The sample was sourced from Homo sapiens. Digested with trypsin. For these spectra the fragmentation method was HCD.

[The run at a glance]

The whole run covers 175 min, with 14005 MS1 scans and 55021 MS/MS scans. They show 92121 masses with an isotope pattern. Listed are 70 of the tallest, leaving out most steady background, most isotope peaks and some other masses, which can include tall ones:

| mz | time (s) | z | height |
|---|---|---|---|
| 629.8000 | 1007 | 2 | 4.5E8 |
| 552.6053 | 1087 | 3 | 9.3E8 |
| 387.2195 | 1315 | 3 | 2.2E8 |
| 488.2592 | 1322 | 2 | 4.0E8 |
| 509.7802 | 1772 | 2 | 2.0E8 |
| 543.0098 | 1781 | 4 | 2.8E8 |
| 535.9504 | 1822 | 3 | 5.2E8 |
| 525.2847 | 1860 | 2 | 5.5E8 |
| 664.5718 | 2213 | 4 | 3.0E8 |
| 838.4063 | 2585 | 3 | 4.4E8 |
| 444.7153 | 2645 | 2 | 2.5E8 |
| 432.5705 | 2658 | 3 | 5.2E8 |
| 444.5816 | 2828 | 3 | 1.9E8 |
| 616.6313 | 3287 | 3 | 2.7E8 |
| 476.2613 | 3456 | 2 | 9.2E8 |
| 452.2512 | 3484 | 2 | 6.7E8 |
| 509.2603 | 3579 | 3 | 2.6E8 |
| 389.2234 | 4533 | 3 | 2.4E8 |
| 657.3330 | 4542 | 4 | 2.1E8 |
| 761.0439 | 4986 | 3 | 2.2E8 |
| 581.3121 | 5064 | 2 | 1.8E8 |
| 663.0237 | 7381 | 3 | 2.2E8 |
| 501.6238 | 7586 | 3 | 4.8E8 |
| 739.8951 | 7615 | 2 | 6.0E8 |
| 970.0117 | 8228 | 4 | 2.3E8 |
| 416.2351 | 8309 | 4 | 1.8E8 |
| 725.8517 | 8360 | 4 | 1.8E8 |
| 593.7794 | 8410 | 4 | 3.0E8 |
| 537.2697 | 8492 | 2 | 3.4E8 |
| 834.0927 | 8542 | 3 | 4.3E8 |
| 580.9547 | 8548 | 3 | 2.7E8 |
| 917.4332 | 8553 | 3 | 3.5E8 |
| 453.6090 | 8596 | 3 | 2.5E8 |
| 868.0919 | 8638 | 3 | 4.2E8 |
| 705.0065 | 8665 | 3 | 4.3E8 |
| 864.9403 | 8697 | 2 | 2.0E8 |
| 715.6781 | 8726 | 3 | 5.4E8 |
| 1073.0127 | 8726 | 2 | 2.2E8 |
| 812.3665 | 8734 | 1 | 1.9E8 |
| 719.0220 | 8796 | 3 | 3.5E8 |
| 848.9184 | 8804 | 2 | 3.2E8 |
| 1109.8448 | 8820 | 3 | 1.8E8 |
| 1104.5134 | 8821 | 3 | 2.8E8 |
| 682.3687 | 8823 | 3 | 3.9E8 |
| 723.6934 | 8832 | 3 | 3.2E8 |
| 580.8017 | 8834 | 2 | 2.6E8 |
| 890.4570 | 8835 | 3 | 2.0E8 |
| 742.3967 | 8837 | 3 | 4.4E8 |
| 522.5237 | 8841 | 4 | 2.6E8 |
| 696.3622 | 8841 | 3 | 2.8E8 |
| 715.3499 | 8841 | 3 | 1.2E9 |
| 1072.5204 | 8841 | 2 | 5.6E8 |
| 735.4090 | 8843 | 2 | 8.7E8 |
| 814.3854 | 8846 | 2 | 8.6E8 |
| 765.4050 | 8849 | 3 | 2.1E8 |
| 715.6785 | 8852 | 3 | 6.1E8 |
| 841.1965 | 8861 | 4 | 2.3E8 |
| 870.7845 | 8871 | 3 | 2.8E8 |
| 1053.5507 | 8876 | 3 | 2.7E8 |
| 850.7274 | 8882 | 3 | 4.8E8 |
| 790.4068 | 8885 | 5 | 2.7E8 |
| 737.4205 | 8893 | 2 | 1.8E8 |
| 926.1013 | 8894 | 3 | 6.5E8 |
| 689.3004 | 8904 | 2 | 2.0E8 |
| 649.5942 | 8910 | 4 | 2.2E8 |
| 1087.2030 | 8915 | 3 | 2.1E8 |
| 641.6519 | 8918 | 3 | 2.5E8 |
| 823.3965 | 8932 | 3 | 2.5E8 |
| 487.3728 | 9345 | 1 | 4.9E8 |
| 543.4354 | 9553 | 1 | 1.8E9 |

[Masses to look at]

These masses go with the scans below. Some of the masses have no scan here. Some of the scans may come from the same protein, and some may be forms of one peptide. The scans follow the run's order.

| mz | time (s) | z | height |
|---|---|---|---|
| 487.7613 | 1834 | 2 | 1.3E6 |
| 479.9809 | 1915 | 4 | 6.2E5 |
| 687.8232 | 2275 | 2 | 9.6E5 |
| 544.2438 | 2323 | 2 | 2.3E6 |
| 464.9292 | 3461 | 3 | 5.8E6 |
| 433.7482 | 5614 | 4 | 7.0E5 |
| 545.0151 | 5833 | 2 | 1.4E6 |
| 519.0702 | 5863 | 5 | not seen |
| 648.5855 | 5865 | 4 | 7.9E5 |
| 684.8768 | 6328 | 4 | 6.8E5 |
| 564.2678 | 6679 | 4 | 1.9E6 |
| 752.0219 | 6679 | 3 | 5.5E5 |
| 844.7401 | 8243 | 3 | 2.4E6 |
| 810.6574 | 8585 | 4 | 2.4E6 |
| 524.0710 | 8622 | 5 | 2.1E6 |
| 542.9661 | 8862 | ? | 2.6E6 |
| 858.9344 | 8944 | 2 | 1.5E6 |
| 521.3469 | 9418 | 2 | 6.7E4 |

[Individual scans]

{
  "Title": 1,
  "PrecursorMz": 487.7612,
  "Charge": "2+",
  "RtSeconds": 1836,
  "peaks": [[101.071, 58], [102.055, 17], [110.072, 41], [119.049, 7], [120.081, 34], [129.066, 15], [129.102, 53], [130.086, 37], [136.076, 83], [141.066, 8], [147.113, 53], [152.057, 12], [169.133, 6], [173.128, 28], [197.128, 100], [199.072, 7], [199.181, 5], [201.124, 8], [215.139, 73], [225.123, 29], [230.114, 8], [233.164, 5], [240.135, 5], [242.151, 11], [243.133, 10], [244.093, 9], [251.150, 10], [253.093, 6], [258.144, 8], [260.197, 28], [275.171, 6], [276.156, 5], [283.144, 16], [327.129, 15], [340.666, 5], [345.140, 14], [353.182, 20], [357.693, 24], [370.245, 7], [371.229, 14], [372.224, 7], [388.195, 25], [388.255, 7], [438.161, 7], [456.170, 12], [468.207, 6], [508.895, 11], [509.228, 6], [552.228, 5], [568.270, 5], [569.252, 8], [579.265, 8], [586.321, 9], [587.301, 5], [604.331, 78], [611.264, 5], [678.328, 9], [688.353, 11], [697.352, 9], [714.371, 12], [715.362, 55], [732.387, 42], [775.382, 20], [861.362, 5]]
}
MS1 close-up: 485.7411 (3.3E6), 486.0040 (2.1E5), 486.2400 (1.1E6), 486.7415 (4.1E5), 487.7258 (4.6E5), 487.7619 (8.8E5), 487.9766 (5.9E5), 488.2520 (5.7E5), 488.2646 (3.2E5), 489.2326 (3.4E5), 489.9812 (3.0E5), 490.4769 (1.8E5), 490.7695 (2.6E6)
Identified fragments: immonium Q at 101.071, a1 at 102.055, y1-H2O at 129.102, y1-NH3 at 130.086, y1 at 147.113, a2 at 215.139, b2-H2O at 225.123, internal TQ at 230.114, internal LQ at 242.151, b2 at 243.133, internal QD at 244.093, y2 at 260.197, internal QDT-H2O at 327.129, internal QDT at 345.140, b3-H2O at 353.182, y6-H2O++ at 357.693, y3-H2O at 370.245, y3-NH3 at 371.229, y3 at 388.255, b4-H2O at 468.207, b5-H2O at 569.252, y5-H2O at 586.321, y5-NH3 at 587.301, y5 at 604.331, y6-H2O at 714.371, y6-NH3 at 715.362, y6 at 732.387
Suggested sequence: ELQDTQLK
Assignment confidence: near certain
Next best: nothing close
Source protein: Huntingtin-interacting protein 1 (HIP1, O00291)

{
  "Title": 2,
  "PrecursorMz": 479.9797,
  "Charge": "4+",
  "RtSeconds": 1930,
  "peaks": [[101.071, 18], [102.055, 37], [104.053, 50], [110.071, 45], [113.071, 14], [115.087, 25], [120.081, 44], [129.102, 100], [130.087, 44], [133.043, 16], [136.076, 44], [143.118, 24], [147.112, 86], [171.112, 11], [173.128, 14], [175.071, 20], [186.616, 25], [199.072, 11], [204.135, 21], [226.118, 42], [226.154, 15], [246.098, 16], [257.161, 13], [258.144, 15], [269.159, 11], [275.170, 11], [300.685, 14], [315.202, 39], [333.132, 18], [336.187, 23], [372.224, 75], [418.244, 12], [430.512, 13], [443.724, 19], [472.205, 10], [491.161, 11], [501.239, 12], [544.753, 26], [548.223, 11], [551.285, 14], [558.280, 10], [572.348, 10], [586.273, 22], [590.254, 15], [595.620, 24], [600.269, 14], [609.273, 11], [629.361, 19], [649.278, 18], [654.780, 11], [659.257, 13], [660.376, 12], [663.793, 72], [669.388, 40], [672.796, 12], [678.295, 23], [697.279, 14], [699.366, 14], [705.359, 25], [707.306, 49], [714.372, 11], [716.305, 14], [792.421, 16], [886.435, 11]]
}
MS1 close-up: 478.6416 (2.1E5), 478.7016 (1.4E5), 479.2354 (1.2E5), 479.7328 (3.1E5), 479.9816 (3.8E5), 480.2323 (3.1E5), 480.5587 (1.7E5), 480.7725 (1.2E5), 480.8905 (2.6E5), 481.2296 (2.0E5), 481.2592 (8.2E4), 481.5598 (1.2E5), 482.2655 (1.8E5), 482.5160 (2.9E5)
Identified fragments: immonium E at 102.055, immonium M at 104.053, y1-H2O at 129.102, y1-NH3 at 130.087, immonium C(cam) at 133.043, y1 at 147.112, internal GSL at 258.144, y3 at 315.202, y8++ at 443.724, y9++ at 501.239, y10++ at 544.753, a6 at 558.280, y5 at 572.348, b6 at 586.273, y17+++ at 595.620, y11-H2O++ at 600.269, y11++ at 609.273, y6 at 669.388, b13++ at 672.796, b7 at 699.366, y8 at 886.435
Suggested sequence: MPRGGSLESDGC(+57.02)PKEPAK as its M+1 isotope
Assignment confidence: near certain
Next best: nothing close
Source protein: Methyl-CpG-binding protein 2 (MECP2, P51608)

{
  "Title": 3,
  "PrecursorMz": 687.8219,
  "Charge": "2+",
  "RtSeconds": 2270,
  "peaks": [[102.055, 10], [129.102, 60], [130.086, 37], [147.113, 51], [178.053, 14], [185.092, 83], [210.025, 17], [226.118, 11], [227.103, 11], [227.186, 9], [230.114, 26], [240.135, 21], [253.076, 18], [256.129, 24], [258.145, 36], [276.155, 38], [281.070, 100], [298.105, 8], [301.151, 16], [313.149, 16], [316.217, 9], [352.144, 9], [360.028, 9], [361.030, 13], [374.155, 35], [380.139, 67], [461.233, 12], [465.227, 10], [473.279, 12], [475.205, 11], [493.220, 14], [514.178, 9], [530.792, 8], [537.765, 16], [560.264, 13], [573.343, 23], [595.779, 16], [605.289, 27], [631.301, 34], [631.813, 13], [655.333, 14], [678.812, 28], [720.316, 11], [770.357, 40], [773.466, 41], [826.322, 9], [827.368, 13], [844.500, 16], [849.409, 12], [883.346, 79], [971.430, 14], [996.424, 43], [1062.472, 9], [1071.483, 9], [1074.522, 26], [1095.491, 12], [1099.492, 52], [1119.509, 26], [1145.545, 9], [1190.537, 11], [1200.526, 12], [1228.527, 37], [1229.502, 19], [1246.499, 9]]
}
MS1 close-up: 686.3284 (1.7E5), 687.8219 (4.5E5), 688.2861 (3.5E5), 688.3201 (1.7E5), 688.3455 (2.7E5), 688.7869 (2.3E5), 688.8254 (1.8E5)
Identified fragments: immonium E at 102.055, y1-H2O at 129.102, y1-NH3 at 130.086, y1 at 147.113, b2 at 185.092, b3 at 256.129, y2-H2O at 258.145, y2 at 276.155, b4 at 313.149, y7-NH3++ at 352.144, y4 at 461.233, y10++ at 560.264, y11++ at 595.779, y6 at 605.289, y12++ at 631.301, b6 at 655.333, precursor-H2O++ at 678.812, y7 at 720.316, b7 at 770.357, b8 at 827.368, b10 at 971.430, b11 at 1099.492, y10 at 1119.509, y11 at 1190.537, b12 at 1228.527
Suggested sequence: (+42.01)-AAAGWRDGSGQEK
Assignment confidence: near certain
Next best: nothing close
Source protein: Ras-related protein R-Ras2 (RRAS2, P62070)

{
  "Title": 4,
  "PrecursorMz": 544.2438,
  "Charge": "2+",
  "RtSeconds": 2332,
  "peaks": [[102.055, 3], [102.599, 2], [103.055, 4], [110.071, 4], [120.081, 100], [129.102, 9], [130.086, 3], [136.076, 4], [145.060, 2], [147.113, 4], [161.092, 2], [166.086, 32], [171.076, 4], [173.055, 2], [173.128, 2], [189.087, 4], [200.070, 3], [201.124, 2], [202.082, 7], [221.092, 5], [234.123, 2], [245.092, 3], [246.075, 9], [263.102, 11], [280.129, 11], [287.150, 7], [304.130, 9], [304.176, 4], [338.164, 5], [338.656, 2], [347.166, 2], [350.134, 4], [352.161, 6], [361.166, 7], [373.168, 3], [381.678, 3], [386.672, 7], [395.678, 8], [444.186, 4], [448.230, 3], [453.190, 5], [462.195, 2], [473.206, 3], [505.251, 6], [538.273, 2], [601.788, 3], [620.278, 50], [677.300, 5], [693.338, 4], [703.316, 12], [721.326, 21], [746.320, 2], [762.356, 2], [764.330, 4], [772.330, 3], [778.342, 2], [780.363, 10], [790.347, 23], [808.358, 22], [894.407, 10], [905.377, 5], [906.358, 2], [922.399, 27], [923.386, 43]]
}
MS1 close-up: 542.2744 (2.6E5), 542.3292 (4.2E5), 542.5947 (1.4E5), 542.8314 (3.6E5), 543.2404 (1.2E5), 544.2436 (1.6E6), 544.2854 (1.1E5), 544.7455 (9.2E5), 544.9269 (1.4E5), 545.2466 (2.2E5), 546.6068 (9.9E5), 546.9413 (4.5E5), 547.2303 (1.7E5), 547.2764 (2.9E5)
Identified fragments: immonium F at 120.081, internal GS at 145.060, internal TS-CO at 161.092, y1 at 166.086, internal TS-H2O at 171.076, internal GD at 173.055, internal TS at 189.087, internal SN at 202.082, y2-NH3 at 263.102, y2 at 280.129, b2-NH3 at 287.150, b2 at 304.176, y3-NH3 at 350.134, b7-H2O++ at 352.161, b7++ at 361.166, b8-H2O++ at 395.678, b4 at 448.230, b9-NH3++ at 453.190, y9-NH3++ at 462.195, b5 at 505.251, b6 at 620.278, b7-H2O at 703.316, b7 at 721.326, a8 at 780.363, b8-H2O at 790.347, b8 at 808.358, a9 at 894.407, b9-NH3 at 905.377, b9 at 922.399, y9-NH3 at 923.386
Suggested sequence: FRGSGDTSNF
Assignment confidence: near certain
Next best: nothing close
Source protein: cAMP-dependent protein kinase catalytic subunit beta (PRKACB, P22694)

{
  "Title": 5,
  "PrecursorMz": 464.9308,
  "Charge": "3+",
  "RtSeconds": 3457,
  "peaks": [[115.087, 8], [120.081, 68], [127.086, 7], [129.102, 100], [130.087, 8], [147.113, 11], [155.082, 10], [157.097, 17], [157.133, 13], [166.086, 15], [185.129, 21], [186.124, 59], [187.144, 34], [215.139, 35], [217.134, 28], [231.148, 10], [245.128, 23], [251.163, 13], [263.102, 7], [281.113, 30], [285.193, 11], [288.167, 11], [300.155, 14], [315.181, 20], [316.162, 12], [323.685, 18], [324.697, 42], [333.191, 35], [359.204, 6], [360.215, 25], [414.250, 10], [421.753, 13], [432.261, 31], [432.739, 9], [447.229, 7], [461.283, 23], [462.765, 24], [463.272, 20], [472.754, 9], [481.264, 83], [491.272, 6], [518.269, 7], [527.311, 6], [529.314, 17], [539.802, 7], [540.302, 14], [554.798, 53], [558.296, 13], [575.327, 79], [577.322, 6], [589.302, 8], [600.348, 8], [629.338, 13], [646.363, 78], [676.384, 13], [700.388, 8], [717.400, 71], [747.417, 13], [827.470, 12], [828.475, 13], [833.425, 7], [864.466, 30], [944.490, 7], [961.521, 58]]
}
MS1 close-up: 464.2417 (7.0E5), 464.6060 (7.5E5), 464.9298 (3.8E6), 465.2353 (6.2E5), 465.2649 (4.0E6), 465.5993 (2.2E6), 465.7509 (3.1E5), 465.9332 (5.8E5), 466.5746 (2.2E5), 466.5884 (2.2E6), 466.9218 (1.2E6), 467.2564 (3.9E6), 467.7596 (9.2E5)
Identified fragments: immonium F at 120.081, a2 at 129.102, y1-NH3 at 130.087, y1 at 147.113, b2 at 157.097, internal GK at 186.124, internal FP-CO at 217.134, y4++ at 231.148, internal FP at 245.128, b3 at 285.193, y5++ at 288.167, y6++ at 323.685, internal GKF at 333.191, y7++ at 359.204, b4-H2O at 414.250, b4 at 432.261, y8++ at 432.739, y4 at 461.283, y9-NH3++ at 472.754, y9++ at 481.264, b5 at 529.314, y10++ at 554.798, y5-NH3 at 558.296, y5 at 575.327, y6-NH3 at 629.338, y6 at 646.363, b6 at 676.384, y7 at 717.400, b7 at 747.417, y8 at 864.466, y9-NH3 at 944.490, y9 at 961.521
Suggested sequence: VGKFPFAANSRAK
Assignment confidence: near certain
Next best: nothing close
Source protein: Dihydrolipoyl dehydrogenase, mitochondrial (DLD, P09622)

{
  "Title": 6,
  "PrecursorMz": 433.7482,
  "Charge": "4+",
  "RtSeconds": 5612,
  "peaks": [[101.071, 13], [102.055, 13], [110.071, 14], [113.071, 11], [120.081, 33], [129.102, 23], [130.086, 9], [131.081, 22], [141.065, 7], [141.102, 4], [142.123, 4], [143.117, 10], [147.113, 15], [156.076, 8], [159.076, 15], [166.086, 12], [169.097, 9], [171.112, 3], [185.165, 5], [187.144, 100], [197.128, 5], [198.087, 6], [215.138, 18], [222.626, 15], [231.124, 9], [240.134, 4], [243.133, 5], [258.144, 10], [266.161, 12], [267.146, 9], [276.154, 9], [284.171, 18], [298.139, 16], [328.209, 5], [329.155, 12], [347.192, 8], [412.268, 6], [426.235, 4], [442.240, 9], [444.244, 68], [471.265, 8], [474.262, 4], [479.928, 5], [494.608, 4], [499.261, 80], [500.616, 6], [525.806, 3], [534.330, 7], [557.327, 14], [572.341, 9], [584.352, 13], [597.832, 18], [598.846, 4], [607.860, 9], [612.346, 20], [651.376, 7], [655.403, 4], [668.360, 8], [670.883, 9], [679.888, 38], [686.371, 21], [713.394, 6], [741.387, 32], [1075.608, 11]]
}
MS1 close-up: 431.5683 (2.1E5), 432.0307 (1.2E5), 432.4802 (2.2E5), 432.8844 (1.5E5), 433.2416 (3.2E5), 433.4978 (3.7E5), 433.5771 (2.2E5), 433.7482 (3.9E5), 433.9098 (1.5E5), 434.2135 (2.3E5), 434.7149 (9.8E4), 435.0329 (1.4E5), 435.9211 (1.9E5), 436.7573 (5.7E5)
Identified fragments: immonium H at 110.071, immonium F at 120.081, y1-H2O at 129.102, y1-NH3 at 130.086, internal GT-CO at 131.081, internal GT-H2O at 141.065, internal LG-CO at 143.117, y1 at 147.113, internal GT at 159.076, internal LG at 171.112, a2 at 187.144, b2-H2O at 197.128, b2 at 215.138, y2-H2O at 266.161, y2-NH3 at 267.146, y2 at 284.171, y3 at 412.268, y9++ at 534.330, y10++ at 607.860, y11++ at 651.376, y12-H2O++ at 670.883, y12++ at 679.888
Suggested sequence: TLGTGSFGRVMLVKHK as its M+1 isotope
Assignment confidence: near certain
Next best: nothing close
Source protein: cAMP-dependent protein kinase catalytic subunit beta (PRKACB, P22694) (or a close relative)

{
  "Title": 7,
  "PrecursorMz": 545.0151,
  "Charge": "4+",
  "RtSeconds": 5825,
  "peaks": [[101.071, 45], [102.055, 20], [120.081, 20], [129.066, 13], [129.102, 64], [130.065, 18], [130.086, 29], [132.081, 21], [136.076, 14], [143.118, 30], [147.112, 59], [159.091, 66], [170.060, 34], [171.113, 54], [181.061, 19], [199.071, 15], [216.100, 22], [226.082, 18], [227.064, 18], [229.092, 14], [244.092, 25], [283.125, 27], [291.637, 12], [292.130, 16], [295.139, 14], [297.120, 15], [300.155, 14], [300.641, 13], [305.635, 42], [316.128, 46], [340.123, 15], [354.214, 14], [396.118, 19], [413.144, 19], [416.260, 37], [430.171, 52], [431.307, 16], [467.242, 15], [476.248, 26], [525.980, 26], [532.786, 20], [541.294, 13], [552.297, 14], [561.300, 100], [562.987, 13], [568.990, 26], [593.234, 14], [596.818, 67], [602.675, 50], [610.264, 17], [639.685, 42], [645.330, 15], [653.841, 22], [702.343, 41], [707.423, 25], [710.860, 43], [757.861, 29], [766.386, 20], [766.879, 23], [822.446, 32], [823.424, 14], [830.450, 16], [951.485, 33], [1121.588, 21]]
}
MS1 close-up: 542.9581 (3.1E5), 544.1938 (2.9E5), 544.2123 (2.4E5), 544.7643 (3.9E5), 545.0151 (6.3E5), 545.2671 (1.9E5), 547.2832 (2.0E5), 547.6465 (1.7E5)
Identified fragments: immonium Q at 101.071, immonium E at 102.055, immonium F at 120.081, internal AG at 129.066, y1-H2O at 129.102, y1-NH3 at 130.086, internal GL-CO at 143.118, y1 at 147.112, immonium W at 159.091, internal GL at 171.113, internal EN-H2O at 226.082, internal NN at 229.092, internal EN at 244.092, internal GLE at 300.155, b2 at 316.128, y5++ at 354.214, b3-NH3 at 413.144, b3 at 430.171, y3 at 431.307, y7-H2O++ at 467.242, y7++ at 476.248, y8++ at 532.786, y9-H2O++ at 552.297, y9++ at 561.300, y10++ at 596.818, b5-H2O at 610.264, y11-NH3++ at 645.330, y11++ at 653.841, y12-NH3++ at 702.343, y5 at 707.423, y12++ at 710.860, y6 at 822.446, y7 at 951.485, y9 at 1121.588
Suggested sequence: WENPTQNNAGLEDFERKK as its M+1 isotope
Assignment confidence: near certain
Next best: nothing close
Source protein: cAMP-dependent protein kinase catalytic subunit beta (PRKACB, P22694)

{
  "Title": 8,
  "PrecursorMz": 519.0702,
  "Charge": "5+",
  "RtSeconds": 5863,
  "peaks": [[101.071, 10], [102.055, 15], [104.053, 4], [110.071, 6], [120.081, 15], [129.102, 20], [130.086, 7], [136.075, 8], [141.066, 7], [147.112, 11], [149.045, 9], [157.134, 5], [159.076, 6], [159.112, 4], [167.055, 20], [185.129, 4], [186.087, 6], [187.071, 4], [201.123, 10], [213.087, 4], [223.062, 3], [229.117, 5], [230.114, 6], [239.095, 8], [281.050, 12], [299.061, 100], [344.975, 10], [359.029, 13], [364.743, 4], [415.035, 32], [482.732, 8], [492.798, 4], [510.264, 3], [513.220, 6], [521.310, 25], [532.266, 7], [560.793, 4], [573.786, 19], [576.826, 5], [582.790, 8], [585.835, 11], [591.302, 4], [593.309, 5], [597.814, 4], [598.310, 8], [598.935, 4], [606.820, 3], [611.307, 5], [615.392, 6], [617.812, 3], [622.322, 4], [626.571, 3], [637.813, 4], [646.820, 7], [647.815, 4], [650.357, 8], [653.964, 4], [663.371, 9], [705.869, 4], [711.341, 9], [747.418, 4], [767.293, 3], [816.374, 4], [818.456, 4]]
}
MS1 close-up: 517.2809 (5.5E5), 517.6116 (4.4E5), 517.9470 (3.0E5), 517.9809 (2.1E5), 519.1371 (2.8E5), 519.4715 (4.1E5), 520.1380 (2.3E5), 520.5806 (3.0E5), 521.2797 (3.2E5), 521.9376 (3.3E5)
Identified fragments: immonium Q at 101.071, immonium E at 102.055, immonium H at 110.071, y1-H2O at 129.102, y1-NH3 at 130.086, y1 at 147.112, a2 at 159.076, b2 at 187.071, y6++ at 364.743, b8++ at 482.732, y8++ at 492.798, y9++ at 521.310, b9++ at 532.266, b10-H2O++ at 573.786, y10-H2O++ at 576.826, b10++ at 582.790, y10++ at 585.835, y5 at 615.392, b11-H2O++ at 637.813, b11++ at 646.820, y11++ at 650.357, y12-NH3++ at 705.869, b12++ at 711.341
Suggested sequence: ADLDHQRQVTQEEGQQLARQLK
Assignment confidence: near certain
Next best: nothing close
Source protein: Ras-related protein R-Ras2 (RRAS2, P62070)

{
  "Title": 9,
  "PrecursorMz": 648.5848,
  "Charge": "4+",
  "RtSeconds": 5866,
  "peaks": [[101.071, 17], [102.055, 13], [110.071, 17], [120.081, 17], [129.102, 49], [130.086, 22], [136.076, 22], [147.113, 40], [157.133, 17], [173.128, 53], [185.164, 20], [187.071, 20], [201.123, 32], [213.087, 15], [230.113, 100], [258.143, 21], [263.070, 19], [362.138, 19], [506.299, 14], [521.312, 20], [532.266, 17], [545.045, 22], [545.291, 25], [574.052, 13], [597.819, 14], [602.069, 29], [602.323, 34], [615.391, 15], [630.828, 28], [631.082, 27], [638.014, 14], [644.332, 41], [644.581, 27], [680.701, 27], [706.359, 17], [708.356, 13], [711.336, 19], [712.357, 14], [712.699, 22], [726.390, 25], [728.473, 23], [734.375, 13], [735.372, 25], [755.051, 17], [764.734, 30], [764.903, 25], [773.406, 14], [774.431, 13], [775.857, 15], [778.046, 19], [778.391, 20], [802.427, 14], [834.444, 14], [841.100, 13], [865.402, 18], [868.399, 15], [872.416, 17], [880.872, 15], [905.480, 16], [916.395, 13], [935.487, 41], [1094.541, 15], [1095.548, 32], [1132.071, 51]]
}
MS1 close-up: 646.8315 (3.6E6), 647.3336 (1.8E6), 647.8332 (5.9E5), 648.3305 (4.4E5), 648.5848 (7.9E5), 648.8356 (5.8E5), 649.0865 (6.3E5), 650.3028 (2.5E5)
Same neutral mass as scan 8, in a different charge state and at about the same time. Shared peaks include that scan's b2, b9++, b12++, y1, y5 and y9++.
Identified fragments: immonium Q at 101.071, immonium E at 102.055, immonium H at 110.071, y1-H2O at 129.102, y1-NH3 at 130.086, y1 at 147.113, b2 at 187.071, y9++ at 521.312, b9++ at 532.266, y20++++ at 602.069, y20++++ 13C at 602.323, y5 at 615.391, y21++++ at 630.828, y21++++ 13C at 631.082, y16+++ at 638.014, precursor-NH3++++ at 644.332, precursor-NH3++++ 13C at 644.581, y17+++ at 680.701, b12++ at 711.336, y18+++ at 726.390, y6 at 728.473, b19+++ at 735.372, y19+++ at 764.734, y13++ at 764.903, b13++ at 775.857, b20+++ at 778.046, y20+++ at 802.427, b15++ at 868.399
Suggested sequence: ADLDHQRQVTQEEGQQLARQLK
Assignment confidence: near certain
Next best: nothing close
Source protein: Ras-related protein R-Ras2 (RRAS2, P62070)

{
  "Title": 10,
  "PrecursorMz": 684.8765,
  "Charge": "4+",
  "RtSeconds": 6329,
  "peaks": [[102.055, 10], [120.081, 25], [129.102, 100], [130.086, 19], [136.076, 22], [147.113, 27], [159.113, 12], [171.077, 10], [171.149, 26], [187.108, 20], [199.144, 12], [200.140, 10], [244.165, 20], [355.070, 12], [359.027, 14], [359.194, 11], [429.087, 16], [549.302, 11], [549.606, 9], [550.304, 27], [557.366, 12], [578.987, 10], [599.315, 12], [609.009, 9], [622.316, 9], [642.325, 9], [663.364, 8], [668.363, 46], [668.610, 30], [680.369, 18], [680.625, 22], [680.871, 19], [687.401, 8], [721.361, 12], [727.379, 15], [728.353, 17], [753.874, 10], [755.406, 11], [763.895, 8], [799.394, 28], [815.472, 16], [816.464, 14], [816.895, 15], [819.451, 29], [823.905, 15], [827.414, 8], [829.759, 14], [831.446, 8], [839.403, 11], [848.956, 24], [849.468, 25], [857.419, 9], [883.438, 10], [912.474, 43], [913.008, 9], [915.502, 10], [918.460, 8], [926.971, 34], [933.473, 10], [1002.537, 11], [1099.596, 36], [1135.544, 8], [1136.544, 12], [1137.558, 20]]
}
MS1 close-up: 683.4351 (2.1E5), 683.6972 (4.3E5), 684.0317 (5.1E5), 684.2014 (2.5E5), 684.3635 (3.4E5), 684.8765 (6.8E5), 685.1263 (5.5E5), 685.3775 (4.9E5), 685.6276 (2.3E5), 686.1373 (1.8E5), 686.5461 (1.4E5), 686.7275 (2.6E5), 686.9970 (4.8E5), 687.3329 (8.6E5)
Identified fragments: immonium E at 102.055, y1-H2O at 129.102, y1-NH3 at 130.086, y1 at 147.113, b10++ at 549.302, y11++ at 550.304, y5 at 557.366, b16+++ at 578.987, b5 at 599.315, y18+++ at 609.009, precursor-H2O++++ at 680.369, precursor-NH3++++ at 680.625, precursor-NH3++++ 13C at 680.871, b21+++ at 727.379, b6 at 728.353, b14++ at 755.406, b7 at 799.394, b15++ at 819.451, y17++ at 848.956, b8 at 912.474, y18++ at 913.008, y9 at 915.502, y10 at 1002.537, y11 at 1099.596
Suggested sequence: RIEAEEAIKGLNGQKPSGATEPITVK
Assignment confidence: very likely
Next best: nothing close
Source protein: ELAV-like protein 4 (ELAVL4, P26378)

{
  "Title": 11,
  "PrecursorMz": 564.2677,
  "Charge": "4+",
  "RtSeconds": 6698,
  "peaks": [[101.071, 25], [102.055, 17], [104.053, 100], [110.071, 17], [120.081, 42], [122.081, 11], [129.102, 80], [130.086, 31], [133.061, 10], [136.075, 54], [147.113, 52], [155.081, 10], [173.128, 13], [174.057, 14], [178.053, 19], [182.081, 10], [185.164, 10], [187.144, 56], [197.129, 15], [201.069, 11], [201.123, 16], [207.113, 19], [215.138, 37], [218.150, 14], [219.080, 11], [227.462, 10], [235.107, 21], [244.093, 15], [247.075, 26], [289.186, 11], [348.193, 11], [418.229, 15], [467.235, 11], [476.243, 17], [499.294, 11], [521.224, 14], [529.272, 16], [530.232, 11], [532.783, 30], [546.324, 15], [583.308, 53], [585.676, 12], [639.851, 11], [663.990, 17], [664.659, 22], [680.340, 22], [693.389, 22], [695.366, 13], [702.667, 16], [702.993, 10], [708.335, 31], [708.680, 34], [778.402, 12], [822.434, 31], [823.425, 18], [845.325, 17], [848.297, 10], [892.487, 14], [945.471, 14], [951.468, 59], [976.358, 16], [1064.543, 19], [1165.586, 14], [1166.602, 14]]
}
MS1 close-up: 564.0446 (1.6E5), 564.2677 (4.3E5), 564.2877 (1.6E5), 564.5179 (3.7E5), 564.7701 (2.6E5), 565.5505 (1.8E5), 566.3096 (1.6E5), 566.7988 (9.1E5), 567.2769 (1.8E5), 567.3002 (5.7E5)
Identified fragments: immonium Q at 101.071, immonium E at 102.055, immonium M at 104.053, immonium F at 120.081, y1-H2O at 129.102, y1-NH3 at 130.086, y1 at 147.113, internal IT-CO at 187.144, internal IT-H2O at 197.129, y2-NH3 at 201.123, internal IT at 215.138, y2 at 218.150, a2 at 219.080, internal DQ at 244.093, b2 at 247.075, y3 at 289.186, y4 at 418.229, y8-H2O++ at 467.235, y8++ at 476.243, y9++ at 532.783, y5 at 546.324, y10++ at 583.308, y11++ at 639.851, y6 at 693.389, y12-NH3++ at 695.366, y18+++ at 708.335, y7 at 822.434, b7 at 848.297, y8 at 951.468, b8 at 976.358
Suggested sequence: MDQDKDDQITLEEFKEAAK
Assignment confidence: near certain
Next best: nothing close
Source protein: Hippocalcin-like protein 4 (HPCAL4, Q9UM19)

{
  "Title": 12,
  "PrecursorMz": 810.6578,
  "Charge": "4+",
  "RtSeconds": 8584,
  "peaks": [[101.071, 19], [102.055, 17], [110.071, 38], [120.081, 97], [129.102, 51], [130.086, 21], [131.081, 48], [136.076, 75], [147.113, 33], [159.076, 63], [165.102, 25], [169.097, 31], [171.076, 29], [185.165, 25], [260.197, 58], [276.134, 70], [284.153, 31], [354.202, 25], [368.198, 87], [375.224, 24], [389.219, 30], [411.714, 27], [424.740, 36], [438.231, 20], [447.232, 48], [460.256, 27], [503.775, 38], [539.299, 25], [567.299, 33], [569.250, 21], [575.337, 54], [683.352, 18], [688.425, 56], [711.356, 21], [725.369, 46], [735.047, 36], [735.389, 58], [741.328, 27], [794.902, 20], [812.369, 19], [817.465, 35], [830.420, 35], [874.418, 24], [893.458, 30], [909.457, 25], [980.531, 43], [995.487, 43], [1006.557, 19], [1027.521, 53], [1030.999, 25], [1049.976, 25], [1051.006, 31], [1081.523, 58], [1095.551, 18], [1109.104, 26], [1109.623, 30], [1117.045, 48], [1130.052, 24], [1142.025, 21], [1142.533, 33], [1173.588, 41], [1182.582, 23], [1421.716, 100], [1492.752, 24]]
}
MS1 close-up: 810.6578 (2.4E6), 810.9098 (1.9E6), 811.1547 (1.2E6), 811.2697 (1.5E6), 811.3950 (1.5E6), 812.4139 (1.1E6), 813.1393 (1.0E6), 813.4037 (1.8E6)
Identified fragments: immonium Q at 101.071, immonium E at 102.055, immonium H at 110.071, y1-H2O at 129.102, y1-NH3 at 130.086, a2 at 131.081, immonium Y at 136.076, y1 at 147.113, b2 at 159.076, internal PA at 169.097, y2 at 260.197, y3 at 375.224, b8++ at 411.714, b9-H2O++ at 438.231, b9++ at 447.232, b10++ at 503.775, b11++ at 539.299, internal PGRQQ at 567.299, y5 at 575.337, y6 at 688.425, y13++ at 711.356, b7 at 725.369, y7 at 817.465, b9 at 893.458, y8 at 980.531, y28+++ at 995.487, y9 at 1095.551, y10 at 1182.582, y13 at 1421.716, y14 at 1492.752
Suggested sequence: ASPGRQQPALATALC(+47.98)PHAPAASDYELSLDLK
Assignment confidence: likely
Next best: nothing close
Source protein: IQ motif and SEC7 domain-containing protein 3 (IQSEC3, Q9UPP2), if the peptide is right

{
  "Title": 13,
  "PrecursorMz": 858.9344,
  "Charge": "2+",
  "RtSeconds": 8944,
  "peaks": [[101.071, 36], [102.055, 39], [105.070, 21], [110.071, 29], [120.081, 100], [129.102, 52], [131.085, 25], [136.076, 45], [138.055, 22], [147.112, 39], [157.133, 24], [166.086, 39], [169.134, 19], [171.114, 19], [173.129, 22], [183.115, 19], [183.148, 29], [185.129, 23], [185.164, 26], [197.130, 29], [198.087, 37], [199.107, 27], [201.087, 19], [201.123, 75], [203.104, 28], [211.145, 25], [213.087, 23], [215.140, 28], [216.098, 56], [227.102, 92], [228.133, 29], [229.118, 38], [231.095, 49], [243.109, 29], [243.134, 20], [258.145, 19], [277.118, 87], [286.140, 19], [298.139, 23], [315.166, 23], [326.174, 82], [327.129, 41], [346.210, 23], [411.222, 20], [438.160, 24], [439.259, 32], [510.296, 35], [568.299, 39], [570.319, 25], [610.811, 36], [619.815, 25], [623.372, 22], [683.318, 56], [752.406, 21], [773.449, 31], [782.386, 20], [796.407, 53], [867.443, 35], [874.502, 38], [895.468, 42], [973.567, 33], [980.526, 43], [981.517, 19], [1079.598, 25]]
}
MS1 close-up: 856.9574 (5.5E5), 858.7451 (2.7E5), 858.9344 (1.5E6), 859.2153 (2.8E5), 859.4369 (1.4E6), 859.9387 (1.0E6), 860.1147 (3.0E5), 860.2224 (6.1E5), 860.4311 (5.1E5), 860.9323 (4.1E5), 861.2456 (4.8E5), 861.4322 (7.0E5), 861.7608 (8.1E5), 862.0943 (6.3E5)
Identified fragments: immonium Q at 101.071, immonium E at 102.055, immonium F at 120.081, a2 at 157.133, y1 at 166.086, b2 at 185.129, y2-H2O at 277.118, internal APE at 298.139, b4 at 411.222, b5 at 510.296, internal PEVLE at 568.299, b6 at 623.372, internal PEVLED at 683.318, b7 at 752.406, b8 at 867.443, b9 at 980.526, b10 at 1079.598
Suggested sequence: LAPEVLEDLVQNTEF
Assignment confidence: near certain
Next best: nothing close
Source protein: Hippocalcin-like protein 4 (HPCAL4, Q9UM19)

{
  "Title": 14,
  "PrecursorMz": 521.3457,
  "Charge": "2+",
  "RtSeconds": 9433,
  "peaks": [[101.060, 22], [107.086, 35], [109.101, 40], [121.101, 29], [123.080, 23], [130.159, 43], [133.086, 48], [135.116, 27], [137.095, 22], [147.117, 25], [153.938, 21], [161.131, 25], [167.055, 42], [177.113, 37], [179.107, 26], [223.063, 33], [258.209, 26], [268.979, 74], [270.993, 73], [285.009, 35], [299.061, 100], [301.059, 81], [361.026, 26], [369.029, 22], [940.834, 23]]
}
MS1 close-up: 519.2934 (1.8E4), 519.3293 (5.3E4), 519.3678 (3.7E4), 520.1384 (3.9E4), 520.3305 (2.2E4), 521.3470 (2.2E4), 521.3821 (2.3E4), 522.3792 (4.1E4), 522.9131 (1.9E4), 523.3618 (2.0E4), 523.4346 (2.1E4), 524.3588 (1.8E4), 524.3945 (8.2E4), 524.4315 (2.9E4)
Identified fragments: none
Suggested sequence: no confident match

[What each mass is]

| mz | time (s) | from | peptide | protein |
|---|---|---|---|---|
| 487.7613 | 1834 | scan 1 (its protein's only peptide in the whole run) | ELQDTQLK | HIP1 (rests on one peptide) |
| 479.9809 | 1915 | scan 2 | MPRGGSLESDGC(+57.02)PKEPAK as its M+1 isotope | MECP2 |
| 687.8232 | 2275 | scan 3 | (+42.01)-AAAGWRDGSGQEK | RRAS2 |
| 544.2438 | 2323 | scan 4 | FRGSGDTSNF | PRKACB |
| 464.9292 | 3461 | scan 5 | VGKFPFAANSRAK | DLD |
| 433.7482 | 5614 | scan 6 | TLGTGSFGRVMLVKHK as its M+1 isotope | PRKACB (or a close relative) |
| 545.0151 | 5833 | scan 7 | WENPTQNNAGLEDFERKK as its M+1 isotope | PRKACB |
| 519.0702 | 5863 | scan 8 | ADLDHQRQVTQEEGQQLARQLK | RRAS2 |
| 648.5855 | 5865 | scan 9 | ADLDHQRQVTQEEGQQLARQLK | RRAS2 |
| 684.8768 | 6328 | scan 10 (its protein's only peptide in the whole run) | RIEAEEAIKGLNGQKPSGATEPITVK | ELAVL4 (rests on one peptide) |
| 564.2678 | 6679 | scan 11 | MDQDKDDQITLEEFKEAAK | HPCAL4 |
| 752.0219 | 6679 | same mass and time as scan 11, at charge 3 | MDQDKDDQITLEEFKEAAK | HPCAL4 |
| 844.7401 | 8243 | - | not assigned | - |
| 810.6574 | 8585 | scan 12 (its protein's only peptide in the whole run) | ASPGRQQPALATALC(+47.98)PHAPAASDYELSLDLK (uncertain) | IQSEC3, if the peptide is right (rests on one peptide) |
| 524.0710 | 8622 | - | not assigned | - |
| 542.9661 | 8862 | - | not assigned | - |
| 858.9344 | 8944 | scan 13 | LAPEVLEDLVQNTEF | HPCAL4 |
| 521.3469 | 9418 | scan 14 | not assigned | - |

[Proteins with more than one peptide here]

- Scans 3, 8 and 9: 2 peptides of Ras-related protein R-Ras2 (RRAS2, P62070). These scans cover residues 2-14 and 129-150 of its 204 residues.
- Scans 4, 6 and 7: 3 peptides of cAMP-dependent protein kinase catalytic subunit beta (PRKACB, P22694). These scans cover residues 31-64 and 319-328 of its 351 residues. 1 of the peptides could also come from a close relative.
- Scans 11 and 13: 2 peptides of Hippocalcin-like protein 4 (HPCAL4, Q9UM19). These scans cover residues 8-22 and 158-176 of its 191 residues.